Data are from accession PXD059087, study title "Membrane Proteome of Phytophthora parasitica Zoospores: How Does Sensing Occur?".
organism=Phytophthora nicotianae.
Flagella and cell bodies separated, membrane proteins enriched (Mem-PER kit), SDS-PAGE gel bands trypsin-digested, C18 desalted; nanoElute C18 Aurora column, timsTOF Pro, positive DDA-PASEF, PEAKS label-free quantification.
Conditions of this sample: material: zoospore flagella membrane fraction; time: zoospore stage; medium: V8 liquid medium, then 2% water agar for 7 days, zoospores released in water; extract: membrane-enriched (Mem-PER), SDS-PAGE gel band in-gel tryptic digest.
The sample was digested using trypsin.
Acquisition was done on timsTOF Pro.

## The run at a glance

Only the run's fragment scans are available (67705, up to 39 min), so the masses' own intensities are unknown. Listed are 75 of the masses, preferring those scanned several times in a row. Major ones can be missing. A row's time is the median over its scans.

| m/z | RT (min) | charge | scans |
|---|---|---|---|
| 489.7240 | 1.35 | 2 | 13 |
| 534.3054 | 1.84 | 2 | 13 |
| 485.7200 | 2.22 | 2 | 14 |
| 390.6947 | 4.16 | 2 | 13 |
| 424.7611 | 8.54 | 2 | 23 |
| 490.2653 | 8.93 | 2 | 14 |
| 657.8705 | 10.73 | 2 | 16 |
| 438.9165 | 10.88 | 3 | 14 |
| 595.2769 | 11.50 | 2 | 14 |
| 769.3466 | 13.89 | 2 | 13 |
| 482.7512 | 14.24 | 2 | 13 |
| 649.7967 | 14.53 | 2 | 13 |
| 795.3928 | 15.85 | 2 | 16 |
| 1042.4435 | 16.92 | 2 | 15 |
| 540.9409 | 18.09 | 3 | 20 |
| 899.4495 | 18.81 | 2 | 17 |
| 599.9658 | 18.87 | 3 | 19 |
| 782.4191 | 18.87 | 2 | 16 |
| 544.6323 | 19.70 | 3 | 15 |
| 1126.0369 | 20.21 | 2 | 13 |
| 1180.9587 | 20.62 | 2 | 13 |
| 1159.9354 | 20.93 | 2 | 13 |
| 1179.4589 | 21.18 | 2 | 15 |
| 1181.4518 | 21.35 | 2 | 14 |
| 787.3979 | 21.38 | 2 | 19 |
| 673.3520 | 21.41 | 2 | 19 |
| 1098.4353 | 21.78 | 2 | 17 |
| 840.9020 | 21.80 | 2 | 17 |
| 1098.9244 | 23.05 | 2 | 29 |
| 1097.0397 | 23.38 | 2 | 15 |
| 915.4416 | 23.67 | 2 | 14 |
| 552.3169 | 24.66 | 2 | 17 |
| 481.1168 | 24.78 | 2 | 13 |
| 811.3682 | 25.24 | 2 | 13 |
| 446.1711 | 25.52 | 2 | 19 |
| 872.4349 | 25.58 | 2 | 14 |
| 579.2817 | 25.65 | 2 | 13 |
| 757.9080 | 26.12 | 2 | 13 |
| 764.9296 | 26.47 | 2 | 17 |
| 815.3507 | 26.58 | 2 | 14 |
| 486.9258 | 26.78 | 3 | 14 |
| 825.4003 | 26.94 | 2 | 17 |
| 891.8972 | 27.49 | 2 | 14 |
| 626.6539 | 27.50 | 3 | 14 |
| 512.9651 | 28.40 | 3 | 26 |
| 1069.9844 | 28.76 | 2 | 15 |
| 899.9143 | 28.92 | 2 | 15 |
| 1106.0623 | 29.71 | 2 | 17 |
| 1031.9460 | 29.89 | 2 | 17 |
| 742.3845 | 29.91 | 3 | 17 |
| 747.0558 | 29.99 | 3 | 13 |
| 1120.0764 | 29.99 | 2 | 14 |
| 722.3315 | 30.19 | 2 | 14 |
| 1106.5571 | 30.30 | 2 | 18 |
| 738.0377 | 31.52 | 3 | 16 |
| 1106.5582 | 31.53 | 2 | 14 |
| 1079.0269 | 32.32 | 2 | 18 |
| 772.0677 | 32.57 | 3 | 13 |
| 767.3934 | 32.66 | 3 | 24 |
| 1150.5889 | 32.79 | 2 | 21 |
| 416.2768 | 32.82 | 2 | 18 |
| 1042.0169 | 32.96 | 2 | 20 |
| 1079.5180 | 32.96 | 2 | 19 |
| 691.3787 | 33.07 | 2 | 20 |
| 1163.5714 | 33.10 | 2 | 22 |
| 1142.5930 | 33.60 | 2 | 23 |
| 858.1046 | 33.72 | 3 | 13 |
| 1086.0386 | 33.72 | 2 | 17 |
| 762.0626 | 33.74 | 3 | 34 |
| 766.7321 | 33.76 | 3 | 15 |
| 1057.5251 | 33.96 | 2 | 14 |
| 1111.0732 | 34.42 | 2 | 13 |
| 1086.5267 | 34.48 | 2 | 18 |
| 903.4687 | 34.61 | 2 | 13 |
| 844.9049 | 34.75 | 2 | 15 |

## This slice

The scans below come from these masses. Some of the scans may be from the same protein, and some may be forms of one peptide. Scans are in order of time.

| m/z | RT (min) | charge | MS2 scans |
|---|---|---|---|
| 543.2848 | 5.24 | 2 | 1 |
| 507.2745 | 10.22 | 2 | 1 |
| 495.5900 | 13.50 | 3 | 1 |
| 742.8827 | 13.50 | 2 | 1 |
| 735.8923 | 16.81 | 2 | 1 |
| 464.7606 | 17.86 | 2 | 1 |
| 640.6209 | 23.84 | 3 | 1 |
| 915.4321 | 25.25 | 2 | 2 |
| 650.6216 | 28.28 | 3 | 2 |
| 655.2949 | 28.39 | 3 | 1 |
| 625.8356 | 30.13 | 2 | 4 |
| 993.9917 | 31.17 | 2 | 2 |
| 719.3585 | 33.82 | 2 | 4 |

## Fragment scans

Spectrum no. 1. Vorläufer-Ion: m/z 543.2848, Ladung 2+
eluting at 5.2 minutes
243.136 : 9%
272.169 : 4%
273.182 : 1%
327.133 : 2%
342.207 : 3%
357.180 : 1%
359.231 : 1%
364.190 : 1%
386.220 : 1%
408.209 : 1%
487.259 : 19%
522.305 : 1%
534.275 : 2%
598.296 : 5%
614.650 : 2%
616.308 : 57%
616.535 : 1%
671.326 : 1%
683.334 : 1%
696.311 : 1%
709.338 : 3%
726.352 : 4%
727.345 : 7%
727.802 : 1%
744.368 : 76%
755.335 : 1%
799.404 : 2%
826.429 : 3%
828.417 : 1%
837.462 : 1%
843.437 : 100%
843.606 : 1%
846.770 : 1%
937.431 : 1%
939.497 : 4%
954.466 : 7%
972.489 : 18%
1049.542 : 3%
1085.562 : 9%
Call: LEVQETNPR
How sure: confident, 99%
Competing matches: nothing close
Fragment ions: 243.136 = b2, 272.169 = y2, 342.207 = b3, 357.180 = internal EVQ, 386.220 = y3, 487.259 = y4, 534.275 = precursor-18^2, 598.296 = y5-18, 616.308 = y5, 683.334 = b6-17, 726.352 = y6-18, 727.345 = y6-17, 744.368 = y6, 843.437 = y7, 954.466 = y8-18, 972.489 = y8, 1085.562 = precursor

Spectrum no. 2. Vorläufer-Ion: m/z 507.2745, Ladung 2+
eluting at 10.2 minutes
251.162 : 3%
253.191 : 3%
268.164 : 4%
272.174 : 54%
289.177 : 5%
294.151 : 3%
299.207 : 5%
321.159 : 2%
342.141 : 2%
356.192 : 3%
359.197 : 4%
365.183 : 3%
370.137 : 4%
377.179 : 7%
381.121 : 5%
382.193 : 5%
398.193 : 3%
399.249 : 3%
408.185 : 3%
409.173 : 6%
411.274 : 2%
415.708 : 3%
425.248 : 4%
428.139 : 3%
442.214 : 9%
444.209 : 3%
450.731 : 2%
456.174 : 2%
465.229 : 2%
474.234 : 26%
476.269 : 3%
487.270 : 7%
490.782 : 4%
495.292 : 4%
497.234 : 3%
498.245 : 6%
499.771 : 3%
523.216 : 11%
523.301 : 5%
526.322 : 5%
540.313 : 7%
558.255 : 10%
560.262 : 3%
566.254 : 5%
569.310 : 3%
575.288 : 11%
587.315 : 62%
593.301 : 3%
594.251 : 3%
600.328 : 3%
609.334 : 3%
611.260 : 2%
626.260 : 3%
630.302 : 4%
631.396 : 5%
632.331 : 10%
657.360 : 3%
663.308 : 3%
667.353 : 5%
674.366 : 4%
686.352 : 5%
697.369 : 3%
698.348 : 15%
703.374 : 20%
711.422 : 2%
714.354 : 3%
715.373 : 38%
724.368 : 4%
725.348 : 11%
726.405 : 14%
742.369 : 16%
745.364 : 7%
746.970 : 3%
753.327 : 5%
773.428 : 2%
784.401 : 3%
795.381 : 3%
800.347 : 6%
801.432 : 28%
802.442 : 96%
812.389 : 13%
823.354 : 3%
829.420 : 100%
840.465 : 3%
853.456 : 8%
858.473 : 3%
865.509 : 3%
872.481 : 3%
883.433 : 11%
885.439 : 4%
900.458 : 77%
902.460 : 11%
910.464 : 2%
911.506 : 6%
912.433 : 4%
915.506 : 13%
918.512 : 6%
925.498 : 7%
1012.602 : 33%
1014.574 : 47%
Call: IANQLSDPR
How sure: confident, 99%
Competing matches: nothing close
Fragment ions: 272.174 = y2, 356.192 = internal NQL, 442.214 = y8-17^2, 444.209 = internal QLSD, 450.731 = y8^2, 474.234 = y4, 540.313 = b5, 569.310 = y5-18, 587.315 = y5, 609.334 = b6-18, 697.369 = y6-18, 698.348 = y6-17, 715.373 = y6, 724.368 = b7-18, 725.348 = b7-17, 742.369 = b7, 812.389 = y7-17, 829.420 = y7, 883.433 = y8-17, 900.458 = y8

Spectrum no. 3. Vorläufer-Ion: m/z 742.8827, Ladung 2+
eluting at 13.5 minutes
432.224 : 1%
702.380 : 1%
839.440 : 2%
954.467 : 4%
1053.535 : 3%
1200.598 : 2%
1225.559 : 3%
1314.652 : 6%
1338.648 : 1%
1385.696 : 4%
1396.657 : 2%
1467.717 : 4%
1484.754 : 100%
Call: VANFVDHQAENIK
How sure: confident, 99%
Competing matches: nothing close
Fragment ions: 432.224 = b4, 702.380 = y6, 839.440 = y7, 954.467 = y8, 1053.535 = y9, 1200.598 = y10, 1225.559 = b11, 1314.652 = y11, 1338.648 = b12, 1385.696 = y12, 1484.754 = precursor

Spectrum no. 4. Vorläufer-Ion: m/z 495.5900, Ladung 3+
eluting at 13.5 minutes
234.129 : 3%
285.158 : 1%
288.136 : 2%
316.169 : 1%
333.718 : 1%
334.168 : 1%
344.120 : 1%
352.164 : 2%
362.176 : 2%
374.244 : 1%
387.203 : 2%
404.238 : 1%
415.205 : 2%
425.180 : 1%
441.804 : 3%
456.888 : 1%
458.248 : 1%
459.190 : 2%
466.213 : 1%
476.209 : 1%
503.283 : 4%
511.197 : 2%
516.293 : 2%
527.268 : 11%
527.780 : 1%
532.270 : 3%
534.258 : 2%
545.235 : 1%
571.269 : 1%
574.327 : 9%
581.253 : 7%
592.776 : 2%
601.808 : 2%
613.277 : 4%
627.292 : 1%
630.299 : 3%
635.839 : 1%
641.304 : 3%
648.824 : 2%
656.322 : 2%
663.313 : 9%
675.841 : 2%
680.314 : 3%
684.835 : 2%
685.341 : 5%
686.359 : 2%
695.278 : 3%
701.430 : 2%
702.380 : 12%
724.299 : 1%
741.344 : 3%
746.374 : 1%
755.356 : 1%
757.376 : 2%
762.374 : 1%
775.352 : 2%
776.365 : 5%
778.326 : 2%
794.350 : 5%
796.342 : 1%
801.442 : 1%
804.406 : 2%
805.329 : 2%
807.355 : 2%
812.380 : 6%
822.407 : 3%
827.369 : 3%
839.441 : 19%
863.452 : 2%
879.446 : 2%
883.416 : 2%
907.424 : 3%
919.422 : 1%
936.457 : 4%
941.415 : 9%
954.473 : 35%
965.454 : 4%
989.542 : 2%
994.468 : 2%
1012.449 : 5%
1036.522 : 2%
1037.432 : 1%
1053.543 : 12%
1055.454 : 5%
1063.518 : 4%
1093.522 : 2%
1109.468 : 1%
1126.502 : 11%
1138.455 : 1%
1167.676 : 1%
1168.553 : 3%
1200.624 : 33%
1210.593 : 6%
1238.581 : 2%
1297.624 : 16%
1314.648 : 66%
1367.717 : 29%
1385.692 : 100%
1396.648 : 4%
Same neutral mass as scan 3, in a different charge state and at about the same time. Shared peaks include scan 3's y6, y7, y8, y9, y10, y11 and y12.
Call: VANFVDHQAENIK
How sure: confident, 99%
Competing matches: nothing close
Fragment ions: 285.158 = b3, 352.164 = internal VDH, 362.176 = internal FVD, 374.244 = y3, 415.205 = b4-17, 503.283 = y4, 527.268 = y9^2, 574.327 = y5, 613.277 = b11^2, 648.824 = y11-18^2, 684.835 = y12-17^2, 685.341 = y6-17, 702.380 = y6, 822.407 = y7-17, 839.441 = y7, 936.457 = y8-18, 954.473 = y8, 965.454 = b9-17, 1036.522 = y9-17, 1053.543 = y9, 1093.522 = b10-18, 1200.624 = y10, 1297.624 = y11-17, 1314.648 = y11, 1385.692 = y12

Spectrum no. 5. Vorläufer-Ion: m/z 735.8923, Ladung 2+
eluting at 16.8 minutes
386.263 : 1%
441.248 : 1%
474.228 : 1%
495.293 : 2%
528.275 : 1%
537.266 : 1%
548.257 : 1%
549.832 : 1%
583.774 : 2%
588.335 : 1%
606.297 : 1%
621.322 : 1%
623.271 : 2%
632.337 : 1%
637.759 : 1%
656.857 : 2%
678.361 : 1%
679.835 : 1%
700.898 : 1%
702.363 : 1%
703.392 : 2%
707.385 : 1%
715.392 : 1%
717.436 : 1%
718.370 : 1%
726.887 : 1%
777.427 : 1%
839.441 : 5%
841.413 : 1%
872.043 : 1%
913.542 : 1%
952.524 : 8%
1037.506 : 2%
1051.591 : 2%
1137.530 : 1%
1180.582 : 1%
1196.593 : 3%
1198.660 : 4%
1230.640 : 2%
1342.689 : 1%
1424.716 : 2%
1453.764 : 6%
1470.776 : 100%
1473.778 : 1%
Call: GTNFVLHNEALQK
How sure: confident, 99%
Competing matches: nothing close
Fragment ions: 588.335 = y5, 632.337 = b6, 656.857 = y11^2, 707.385 = y12^2, 726.887 = precursor-18^2, 839.441 = y7, 952.524 = y8, 1051.591 = y9, 1196.593 = b11, 1198.660 = y10, 1470.776 = precursor

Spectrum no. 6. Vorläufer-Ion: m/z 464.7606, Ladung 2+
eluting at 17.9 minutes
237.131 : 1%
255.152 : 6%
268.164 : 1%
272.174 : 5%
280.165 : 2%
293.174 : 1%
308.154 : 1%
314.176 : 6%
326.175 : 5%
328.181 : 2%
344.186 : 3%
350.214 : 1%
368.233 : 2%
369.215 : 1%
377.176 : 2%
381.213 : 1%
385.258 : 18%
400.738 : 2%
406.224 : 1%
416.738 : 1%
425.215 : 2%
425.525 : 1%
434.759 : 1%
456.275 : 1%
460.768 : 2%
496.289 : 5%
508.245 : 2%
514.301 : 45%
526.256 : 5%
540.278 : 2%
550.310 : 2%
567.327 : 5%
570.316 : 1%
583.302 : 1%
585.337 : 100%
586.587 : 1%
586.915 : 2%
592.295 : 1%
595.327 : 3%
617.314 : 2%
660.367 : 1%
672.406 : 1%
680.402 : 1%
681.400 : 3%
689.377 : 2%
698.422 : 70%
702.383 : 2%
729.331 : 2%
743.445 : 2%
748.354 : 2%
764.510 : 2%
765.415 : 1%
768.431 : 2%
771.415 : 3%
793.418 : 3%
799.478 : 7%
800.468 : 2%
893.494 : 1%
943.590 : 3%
Call: ETLAEIPR
How sure: confident, 99%
Competing matches: nothing close
Fragment ions: 255.152 = y2-17, 272.174 = y2, 293.174 = y5^2, 314.176 = internal LAE, 326.175 = b3-18, 344.186 = b3, 368.233 = y3-17, 385.258 = y3, 496.289 = y4-18, 514.301 = y4, 526.256 = b5-18, 567.327 = y5-18, 585.337 = y5, 680.402 = y6-18, 681.400 = y6-17, 698.422 = y6, 799.478 = y7

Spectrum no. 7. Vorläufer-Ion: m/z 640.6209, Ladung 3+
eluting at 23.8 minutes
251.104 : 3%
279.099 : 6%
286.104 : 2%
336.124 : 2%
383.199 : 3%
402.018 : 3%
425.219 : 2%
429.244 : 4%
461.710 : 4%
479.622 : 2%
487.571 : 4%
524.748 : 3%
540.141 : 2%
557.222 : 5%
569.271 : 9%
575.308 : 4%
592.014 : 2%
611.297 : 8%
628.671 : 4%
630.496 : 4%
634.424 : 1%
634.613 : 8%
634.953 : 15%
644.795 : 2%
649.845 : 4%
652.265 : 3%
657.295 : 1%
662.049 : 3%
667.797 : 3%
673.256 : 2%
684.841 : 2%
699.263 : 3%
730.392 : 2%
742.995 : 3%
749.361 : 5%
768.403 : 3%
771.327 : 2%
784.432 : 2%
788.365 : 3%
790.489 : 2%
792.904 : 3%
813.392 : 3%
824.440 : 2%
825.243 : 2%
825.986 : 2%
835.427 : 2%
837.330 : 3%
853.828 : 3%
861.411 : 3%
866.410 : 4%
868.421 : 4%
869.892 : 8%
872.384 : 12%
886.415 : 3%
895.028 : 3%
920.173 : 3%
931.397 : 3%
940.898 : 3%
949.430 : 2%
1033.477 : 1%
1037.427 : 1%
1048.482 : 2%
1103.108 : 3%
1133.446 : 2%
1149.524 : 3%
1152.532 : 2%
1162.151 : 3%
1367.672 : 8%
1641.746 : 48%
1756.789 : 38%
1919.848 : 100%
Call: YDGSEFHLVTSDGSYSR
How sure: confident, 99%
Competing matches: nothing close
Fragment ions: 251.104 = a2, 279.099 = b2, 336.124 = b3, 425.219 = y3, 524.748 = b9^2, 569.271 = y5, 611.297 = y11^2, 634.613 = precursor-18^3, 634.953 = precursor-17^3, 684.841 = y12^2, 699.263 = b6, 749.361 = y13^2, 771.327 = y7, 869.892 = y16-18^2, 872.384 = y8, 931.397 = b8-18, 949.430 = b8, 1048.482 = b9, 1149.524 = b10, 1641.746 = y15, 1756.789 = y16, 1919.848 = precursor

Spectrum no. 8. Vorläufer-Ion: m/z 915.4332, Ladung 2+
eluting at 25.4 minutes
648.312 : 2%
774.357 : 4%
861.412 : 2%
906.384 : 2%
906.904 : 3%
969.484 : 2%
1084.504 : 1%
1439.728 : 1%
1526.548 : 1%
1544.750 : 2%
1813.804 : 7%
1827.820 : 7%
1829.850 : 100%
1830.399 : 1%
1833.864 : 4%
Call: unidentified

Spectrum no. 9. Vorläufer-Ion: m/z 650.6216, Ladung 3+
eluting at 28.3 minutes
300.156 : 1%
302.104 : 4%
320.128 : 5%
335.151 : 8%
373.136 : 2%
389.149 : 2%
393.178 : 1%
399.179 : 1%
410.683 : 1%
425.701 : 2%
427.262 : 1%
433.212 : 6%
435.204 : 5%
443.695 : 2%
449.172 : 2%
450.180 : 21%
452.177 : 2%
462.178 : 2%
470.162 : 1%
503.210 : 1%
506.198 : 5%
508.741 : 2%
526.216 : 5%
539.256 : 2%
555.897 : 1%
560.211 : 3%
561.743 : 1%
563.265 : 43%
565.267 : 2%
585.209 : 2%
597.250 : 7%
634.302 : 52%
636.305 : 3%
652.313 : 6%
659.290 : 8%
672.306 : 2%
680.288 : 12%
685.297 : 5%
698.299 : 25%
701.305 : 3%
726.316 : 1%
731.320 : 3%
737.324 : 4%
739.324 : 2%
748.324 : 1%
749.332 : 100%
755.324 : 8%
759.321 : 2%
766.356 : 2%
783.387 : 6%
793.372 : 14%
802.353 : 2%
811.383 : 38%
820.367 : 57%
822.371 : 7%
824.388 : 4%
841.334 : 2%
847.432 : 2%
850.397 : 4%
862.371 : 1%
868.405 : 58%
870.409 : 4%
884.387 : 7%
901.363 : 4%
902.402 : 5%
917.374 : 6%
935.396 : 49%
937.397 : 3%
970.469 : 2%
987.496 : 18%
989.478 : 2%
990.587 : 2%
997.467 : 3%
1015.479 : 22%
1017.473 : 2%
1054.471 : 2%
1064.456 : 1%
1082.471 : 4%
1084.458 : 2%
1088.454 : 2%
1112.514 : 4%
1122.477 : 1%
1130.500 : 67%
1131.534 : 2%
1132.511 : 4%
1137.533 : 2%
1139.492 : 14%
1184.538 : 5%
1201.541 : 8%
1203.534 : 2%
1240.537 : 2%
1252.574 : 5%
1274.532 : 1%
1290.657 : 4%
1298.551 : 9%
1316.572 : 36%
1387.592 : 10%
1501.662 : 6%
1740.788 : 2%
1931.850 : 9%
Call: LDHC[+57.0215]ATLGFDADALDC[+57.0215]R
How sure: confident, 99%
Competing matches: nothing close
Fragment ions: 300.156 = internal DAL, 320.128 = internal GFD, 335.151 = y2, 373.136 = internal DADA, 389.149 = internal LDC[+57.0215], 410.683 = y7^2, 425.701 = b8-18^2, 433.212 = internal LGFD, 449.172 = internal FDAD, 450.180 = y3, 526.216 = b4, 563.265 = y4, 597.250 = b5, 634.302 = y5, 680.288 = b6-18, 685.297 = b13-18^2, 698.299 = b6, 731.320 = y6-18, 749.332 = y6, 783.387 = a7, 793.372 = b7-18, 802.353 = y7-18, 811.383 = b7, 820.367 = y7, 850.397 = b8-18, 868.405 = b8, 935.396 = y8, 997.467 = b9-18, 1015.479 = b9, 1064.456 = y9-18, 1082.471 = y9, 1130.500 = b10, 1139.492 = y10, 1201.541 = b11, 1252.574 = y11, 1298.551 = b12-18, 1316.572 = b12, 1387.592 = b13

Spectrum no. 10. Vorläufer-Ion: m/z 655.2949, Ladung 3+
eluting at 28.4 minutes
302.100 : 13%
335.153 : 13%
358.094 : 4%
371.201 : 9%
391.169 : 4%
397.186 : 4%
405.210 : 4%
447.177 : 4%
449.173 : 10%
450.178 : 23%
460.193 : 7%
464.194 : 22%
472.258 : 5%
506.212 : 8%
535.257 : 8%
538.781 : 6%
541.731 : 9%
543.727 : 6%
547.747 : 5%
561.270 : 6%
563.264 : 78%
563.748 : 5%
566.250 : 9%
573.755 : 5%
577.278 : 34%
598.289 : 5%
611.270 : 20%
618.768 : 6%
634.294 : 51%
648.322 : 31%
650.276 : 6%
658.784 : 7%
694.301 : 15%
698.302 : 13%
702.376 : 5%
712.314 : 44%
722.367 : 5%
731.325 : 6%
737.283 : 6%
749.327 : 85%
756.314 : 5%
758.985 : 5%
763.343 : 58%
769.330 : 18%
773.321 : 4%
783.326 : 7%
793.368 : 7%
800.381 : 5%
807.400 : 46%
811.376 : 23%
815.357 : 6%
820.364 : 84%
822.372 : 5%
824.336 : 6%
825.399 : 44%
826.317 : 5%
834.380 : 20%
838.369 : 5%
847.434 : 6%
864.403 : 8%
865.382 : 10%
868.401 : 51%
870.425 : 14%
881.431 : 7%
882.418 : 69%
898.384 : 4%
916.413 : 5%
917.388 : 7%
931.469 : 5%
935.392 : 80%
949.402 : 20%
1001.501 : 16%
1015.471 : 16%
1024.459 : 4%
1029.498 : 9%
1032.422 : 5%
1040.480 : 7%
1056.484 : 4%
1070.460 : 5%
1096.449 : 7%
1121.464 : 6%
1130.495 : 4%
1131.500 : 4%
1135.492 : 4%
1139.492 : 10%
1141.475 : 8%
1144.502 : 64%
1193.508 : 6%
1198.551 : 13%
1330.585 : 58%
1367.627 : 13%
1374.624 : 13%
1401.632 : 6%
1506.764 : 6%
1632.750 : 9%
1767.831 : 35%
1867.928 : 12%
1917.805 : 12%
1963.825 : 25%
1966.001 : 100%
Call: not identified

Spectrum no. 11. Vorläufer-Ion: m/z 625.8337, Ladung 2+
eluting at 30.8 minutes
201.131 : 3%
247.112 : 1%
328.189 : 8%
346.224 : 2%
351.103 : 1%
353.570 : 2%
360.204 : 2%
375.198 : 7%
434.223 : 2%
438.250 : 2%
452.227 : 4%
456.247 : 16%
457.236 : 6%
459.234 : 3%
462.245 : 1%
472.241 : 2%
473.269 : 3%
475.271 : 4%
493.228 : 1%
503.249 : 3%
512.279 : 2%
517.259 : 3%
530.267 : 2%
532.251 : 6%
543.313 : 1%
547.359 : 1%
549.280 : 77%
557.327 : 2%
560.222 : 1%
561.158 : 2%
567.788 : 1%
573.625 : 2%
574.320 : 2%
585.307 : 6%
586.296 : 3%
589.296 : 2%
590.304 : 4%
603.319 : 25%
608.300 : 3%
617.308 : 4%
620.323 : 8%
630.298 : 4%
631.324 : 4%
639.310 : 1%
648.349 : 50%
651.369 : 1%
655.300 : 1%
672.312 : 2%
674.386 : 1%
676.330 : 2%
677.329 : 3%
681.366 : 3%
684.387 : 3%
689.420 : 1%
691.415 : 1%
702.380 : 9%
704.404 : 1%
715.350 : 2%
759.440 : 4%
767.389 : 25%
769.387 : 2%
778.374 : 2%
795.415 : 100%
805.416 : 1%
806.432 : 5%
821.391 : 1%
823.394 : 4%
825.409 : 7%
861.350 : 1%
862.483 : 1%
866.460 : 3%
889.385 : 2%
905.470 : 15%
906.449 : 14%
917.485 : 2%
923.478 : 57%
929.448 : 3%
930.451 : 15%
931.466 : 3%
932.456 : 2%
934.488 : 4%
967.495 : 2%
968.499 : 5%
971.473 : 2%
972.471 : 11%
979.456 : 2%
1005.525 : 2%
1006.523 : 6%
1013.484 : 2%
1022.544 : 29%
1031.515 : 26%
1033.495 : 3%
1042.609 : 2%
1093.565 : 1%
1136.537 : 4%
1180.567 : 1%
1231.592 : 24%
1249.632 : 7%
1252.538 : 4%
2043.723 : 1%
Call: DIVQFVPYNR
How sure: confident, 99%
Competing matches: nothing close
Fragment ions: 328.189 = b3, 452.227 = y3, 456.247 = b4, 462.245 = y7^2, 532.251 = y4-17, 549.280 = y4, 585.307 = b5-18, 586.296 = b5-17, 603.319 = b5, 631.324 = y5-17, 648.349 = y5, 674.386 = a6, 702.380 = b6, 795.415 = y6, 906.449 = y7-17, 923.478 = y7, 1005.525 = y8-17, 1022.544 = y8
Likely interfering peptide: AFTYFM[+15.9949]LGGAR, 2+, precursor 625.31. Ions: 620.323 = y6, 630.298 = b5, 767.389 = y7, 930.451 = y8

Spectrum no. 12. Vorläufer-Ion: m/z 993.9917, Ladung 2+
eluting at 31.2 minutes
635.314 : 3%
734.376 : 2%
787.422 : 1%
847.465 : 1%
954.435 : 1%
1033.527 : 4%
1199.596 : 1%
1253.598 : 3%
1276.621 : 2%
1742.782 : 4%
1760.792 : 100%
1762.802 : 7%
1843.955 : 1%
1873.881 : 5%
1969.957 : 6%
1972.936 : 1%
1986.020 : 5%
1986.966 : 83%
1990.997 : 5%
Call: LLPEEENEGEIVEMEVK
How sure: fairly confident, 90%
Competing matches: nothing close
Fragment ions: 635.314 = y5, 734.376 = y6, 847.465 = y7, 954.435 = b8, 1033.527 = y9, 1253.598 = b11, 1276.621 = y11, 1742.782 = y15-18, 1760.792 = y15, 1873.881 = y16, 1986.966 = precursor

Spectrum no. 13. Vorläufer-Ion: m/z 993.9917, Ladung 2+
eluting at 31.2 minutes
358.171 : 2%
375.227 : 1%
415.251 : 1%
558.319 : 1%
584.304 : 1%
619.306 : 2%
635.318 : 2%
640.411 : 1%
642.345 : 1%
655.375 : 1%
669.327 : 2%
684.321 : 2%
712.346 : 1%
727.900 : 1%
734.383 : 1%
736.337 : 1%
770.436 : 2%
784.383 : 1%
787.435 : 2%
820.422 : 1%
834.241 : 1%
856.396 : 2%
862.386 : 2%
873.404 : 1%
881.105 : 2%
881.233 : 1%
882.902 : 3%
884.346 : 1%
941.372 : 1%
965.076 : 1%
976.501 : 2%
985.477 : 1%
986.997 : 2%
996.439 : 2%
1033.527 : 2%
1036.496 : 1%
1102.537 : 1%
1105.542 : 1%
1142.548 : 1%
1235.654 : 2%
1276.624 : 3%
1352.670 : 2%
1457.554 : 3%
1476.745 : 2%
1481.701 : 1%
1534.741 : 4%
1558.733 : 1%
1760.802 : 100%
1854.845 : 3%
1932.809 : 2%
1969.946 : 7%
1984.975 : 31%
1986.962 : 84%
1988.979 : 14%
Same precursor as scan 12 and at about the same time. Recurring here: that scan's y5, y6, y9, y11 and y15.
Call: LLPEEENEGEIVEMEVK
How sure: confident, 99%
Competing matches: nothing close
Fragment ions: 375.227 = y3, 635.318 = y5, 734.383 = y6, 976.501 = y8, 985.477 = precursor-17^2, 1033.527 = y9, 1276.624 = y11, 1352.670 = b12, 1481.701 = b13, 1760.802 = y15, 1986.962 = precursor

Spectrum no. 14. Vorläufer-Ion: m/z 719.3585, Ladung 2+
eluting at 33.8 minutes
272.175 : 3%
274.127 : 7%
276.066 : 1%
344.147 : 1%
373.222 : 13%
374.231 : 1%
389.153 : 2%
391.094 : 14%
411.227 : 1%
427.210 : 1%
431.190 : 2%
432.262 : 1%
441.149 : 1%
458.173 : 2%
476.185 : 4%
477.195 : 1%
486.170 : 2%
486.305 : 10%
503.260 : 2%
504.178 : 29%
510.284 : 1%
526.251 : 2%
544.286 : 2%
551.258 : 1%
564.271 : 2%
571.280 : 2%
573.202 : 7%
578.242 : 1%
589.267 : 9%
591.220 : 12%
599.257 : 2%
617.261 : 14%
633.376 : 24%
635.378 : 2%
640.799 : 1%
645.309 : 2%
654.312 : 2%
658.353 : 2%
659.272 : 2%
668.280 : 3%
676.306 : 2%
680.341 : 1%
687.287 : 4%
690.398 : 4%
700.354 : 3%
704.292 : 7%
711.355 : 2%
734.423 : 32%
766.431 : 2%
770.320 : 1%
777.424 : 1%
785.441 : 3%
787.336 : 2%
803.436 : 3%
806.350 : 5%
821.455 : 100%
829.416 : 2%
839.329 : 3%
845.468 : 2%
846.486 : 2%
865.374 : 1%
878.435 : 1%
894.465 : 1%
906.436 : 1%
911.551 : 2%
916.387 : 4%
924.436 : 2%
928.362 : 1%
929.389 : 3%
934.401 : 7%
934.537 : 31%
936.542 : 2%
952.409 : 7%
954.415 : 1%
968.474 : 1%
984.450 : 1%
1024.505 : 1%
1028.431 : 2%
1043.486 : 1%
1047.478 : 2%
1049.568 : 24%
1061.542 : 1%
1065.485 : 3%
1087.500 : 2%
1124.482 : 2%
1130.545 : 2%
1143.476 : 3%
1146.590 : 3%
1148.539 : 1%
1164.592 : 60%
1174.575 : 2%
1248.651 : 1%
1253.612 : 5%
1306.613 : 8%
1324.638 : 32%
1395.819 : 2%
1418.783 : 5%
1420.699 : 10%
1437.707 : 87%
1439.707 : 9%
Call: LC[+57.0215]DDLSTFLTPR
How sure: confident, 99%
Competing matches: nothing close
Fragment ions: 272.175 = y2, 274.127 = b2, 276.066 = internal C[+57.0215]D, 344.147 = internal DDL, 373.222 = y3, 389.153 = b3, 391.094 = internal C[+57.0215]DD, 411.227 = y7^2, 476.185 = a4, 486.170 = b4-18, 486.305 = y4, 504.178 = b4, 589.267 = a5, 599.257 = b5-18, 617.261 = b5, 633.376 = y5, 654.312 = y11-17^2, 704.292 = b6, 734.423 = y6, 787.336 = b7-18, 803.436 = y7-18, 821.455 = y7, 934.401 = b8-18, 934.537 = y8, 952.409 = b8, 1047.478 = b9-18, 1049.568 = y9, 1065.485 = b9, 1146.590 = y10-18, 1148.539 = b10-18, 1164.592 = y10, 1306.613 = y11-18, 1324.638 = y11, 1437.707 = precursor

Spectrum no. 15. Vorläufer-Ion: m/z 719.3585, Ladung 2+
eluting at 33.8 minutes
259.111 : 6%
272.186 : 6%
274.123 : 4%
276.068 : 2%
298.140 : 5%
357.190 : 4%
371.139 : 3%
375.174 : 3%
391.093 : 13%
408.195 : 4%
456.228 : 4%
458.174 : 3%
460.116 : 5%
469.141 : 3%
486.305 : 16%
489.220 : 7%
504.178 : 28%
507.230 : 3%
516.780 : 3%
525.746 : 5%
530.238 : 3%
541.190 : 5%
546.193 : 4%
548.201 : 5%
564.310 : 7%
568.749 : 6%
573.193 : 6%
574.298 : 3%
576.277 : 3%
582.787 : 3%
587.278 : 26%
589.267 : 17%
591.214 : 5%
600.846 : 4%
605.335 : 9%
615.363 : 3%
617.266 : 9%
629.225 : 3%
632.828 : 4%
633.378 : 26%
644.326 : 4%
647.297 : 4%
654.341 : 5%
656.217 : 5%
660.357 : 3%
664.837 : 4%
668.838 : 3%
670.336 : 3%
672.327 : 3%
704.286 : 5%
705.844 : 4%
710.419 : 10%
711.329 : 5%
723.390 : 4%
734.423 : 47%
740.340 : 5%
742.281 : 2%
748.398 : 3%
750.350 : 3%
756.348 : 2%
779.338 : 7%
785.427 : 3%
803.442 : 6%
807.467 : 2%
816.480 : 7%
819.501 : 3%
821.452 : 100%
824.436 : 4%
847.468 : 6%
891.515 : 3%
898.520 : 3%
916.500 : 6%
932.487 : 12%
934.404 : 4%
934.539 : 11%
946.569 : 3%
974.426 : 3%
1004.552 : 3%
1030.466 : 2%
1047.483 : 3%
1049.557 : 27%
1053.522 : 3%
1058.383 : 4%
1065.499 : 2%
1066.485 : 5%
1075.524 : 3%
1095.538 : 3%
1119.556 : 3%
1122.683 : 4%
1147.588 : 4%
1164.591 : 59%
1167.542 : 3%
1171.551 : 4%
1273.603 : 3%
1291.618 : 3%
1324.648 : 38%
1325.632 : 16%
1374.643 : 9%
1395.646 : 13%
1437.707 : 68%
The same precursor as scan 14 and at about the same time. Shared peaks include that scan's b9, y4, y5, y6, y7, y8, y9 and y10.
Call: LC[+57.0215]DDLSTFLTPR
How sure: confident, 99%
Competing matches: nothing close
Fragment ions: 274.123 = b2, 276.068 = internal C[+57.0215]D, 371.139 = b3-18, 391.093 = internal C[+57.0215]DD, 486.305 = y4, 504.178 = b4, 516.780 = y9-17^2, 589.267 = a5, 615.363 = y5-18, 617.266 = b5, 633.378 = y5, 704.286 = b6, 734.423 = y6, 803.442 = y7-18, 821.452 = y7, 934.404 = b8-18, 934.539 = y8, 1047.483 = b9-18, 1049.557 = y9, 1065.499 = b9, 1164.591 = y10, 1437.707 = precursor

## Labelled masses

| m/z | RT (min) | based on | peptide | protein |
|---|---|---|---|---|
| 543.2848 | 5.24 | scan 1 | LEVQETNPR | Selenoprotein F (W2G8E6) |
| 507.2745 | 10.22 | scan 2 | IANQLSDPR | C2 domain-containing protein (W2MJ08) |
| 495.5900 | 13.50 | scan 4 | VANFVDHQAENIK | Selenoprotein F (W2G8E6) |
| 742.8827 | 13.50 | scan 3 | VANFVDHQAENIK | Selenoprotein F (W2G8E6) |
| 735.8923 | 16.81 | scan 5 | GTNFVLHNEALQK | C2 domain-containing protein (W2MJ08) |
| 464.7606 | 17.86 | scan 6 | ETLAEIPR | C2 domain-containing protein (W2MJ08) |
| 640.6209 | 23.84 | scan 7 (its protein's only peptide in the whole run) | YDGSEFHLVTSDGSYSR | Uncharacterized protein (W2GT10) (rests on one peptide) |
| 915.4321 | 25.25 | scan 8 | unknown | - |
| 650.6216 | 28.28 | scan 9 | LDHC[+57.0215]ATLGFDADALDC[+57.0215]R | Selenoprotein F (W2G8E6) |
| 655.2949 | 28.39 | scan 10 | unknown | - |
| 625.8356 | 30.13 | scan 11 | DIVQFVPYNR | C2 domain-containing protein (W2MJ08) |
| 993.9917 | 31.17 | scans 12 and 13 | LLPEEENEGEIVEMEVK | Selenoprotein F (W2G8E6) |
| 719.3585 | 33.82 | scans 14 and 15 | LC[+57.0215]DDLSTFLTPR | Selenoprotein F (W2G8E6) |

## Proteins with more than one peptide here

- Scans 1, 3, 4, 9, 12, 13, 14 and 15: 5 peptides of Selenoprotein F (L915_14911, W2G8E6). These scans cover residues 45-73, 127-139, 141-149 and 184-200 of its 204 residues.
- Scans 2, 5, 6 and 11: 4 peptides of C2 domain-containing protein (L914_16950, W2MJ08). These scans cover residues 255-267, 419-427, 497-506 and 517-524 of its 721 residues.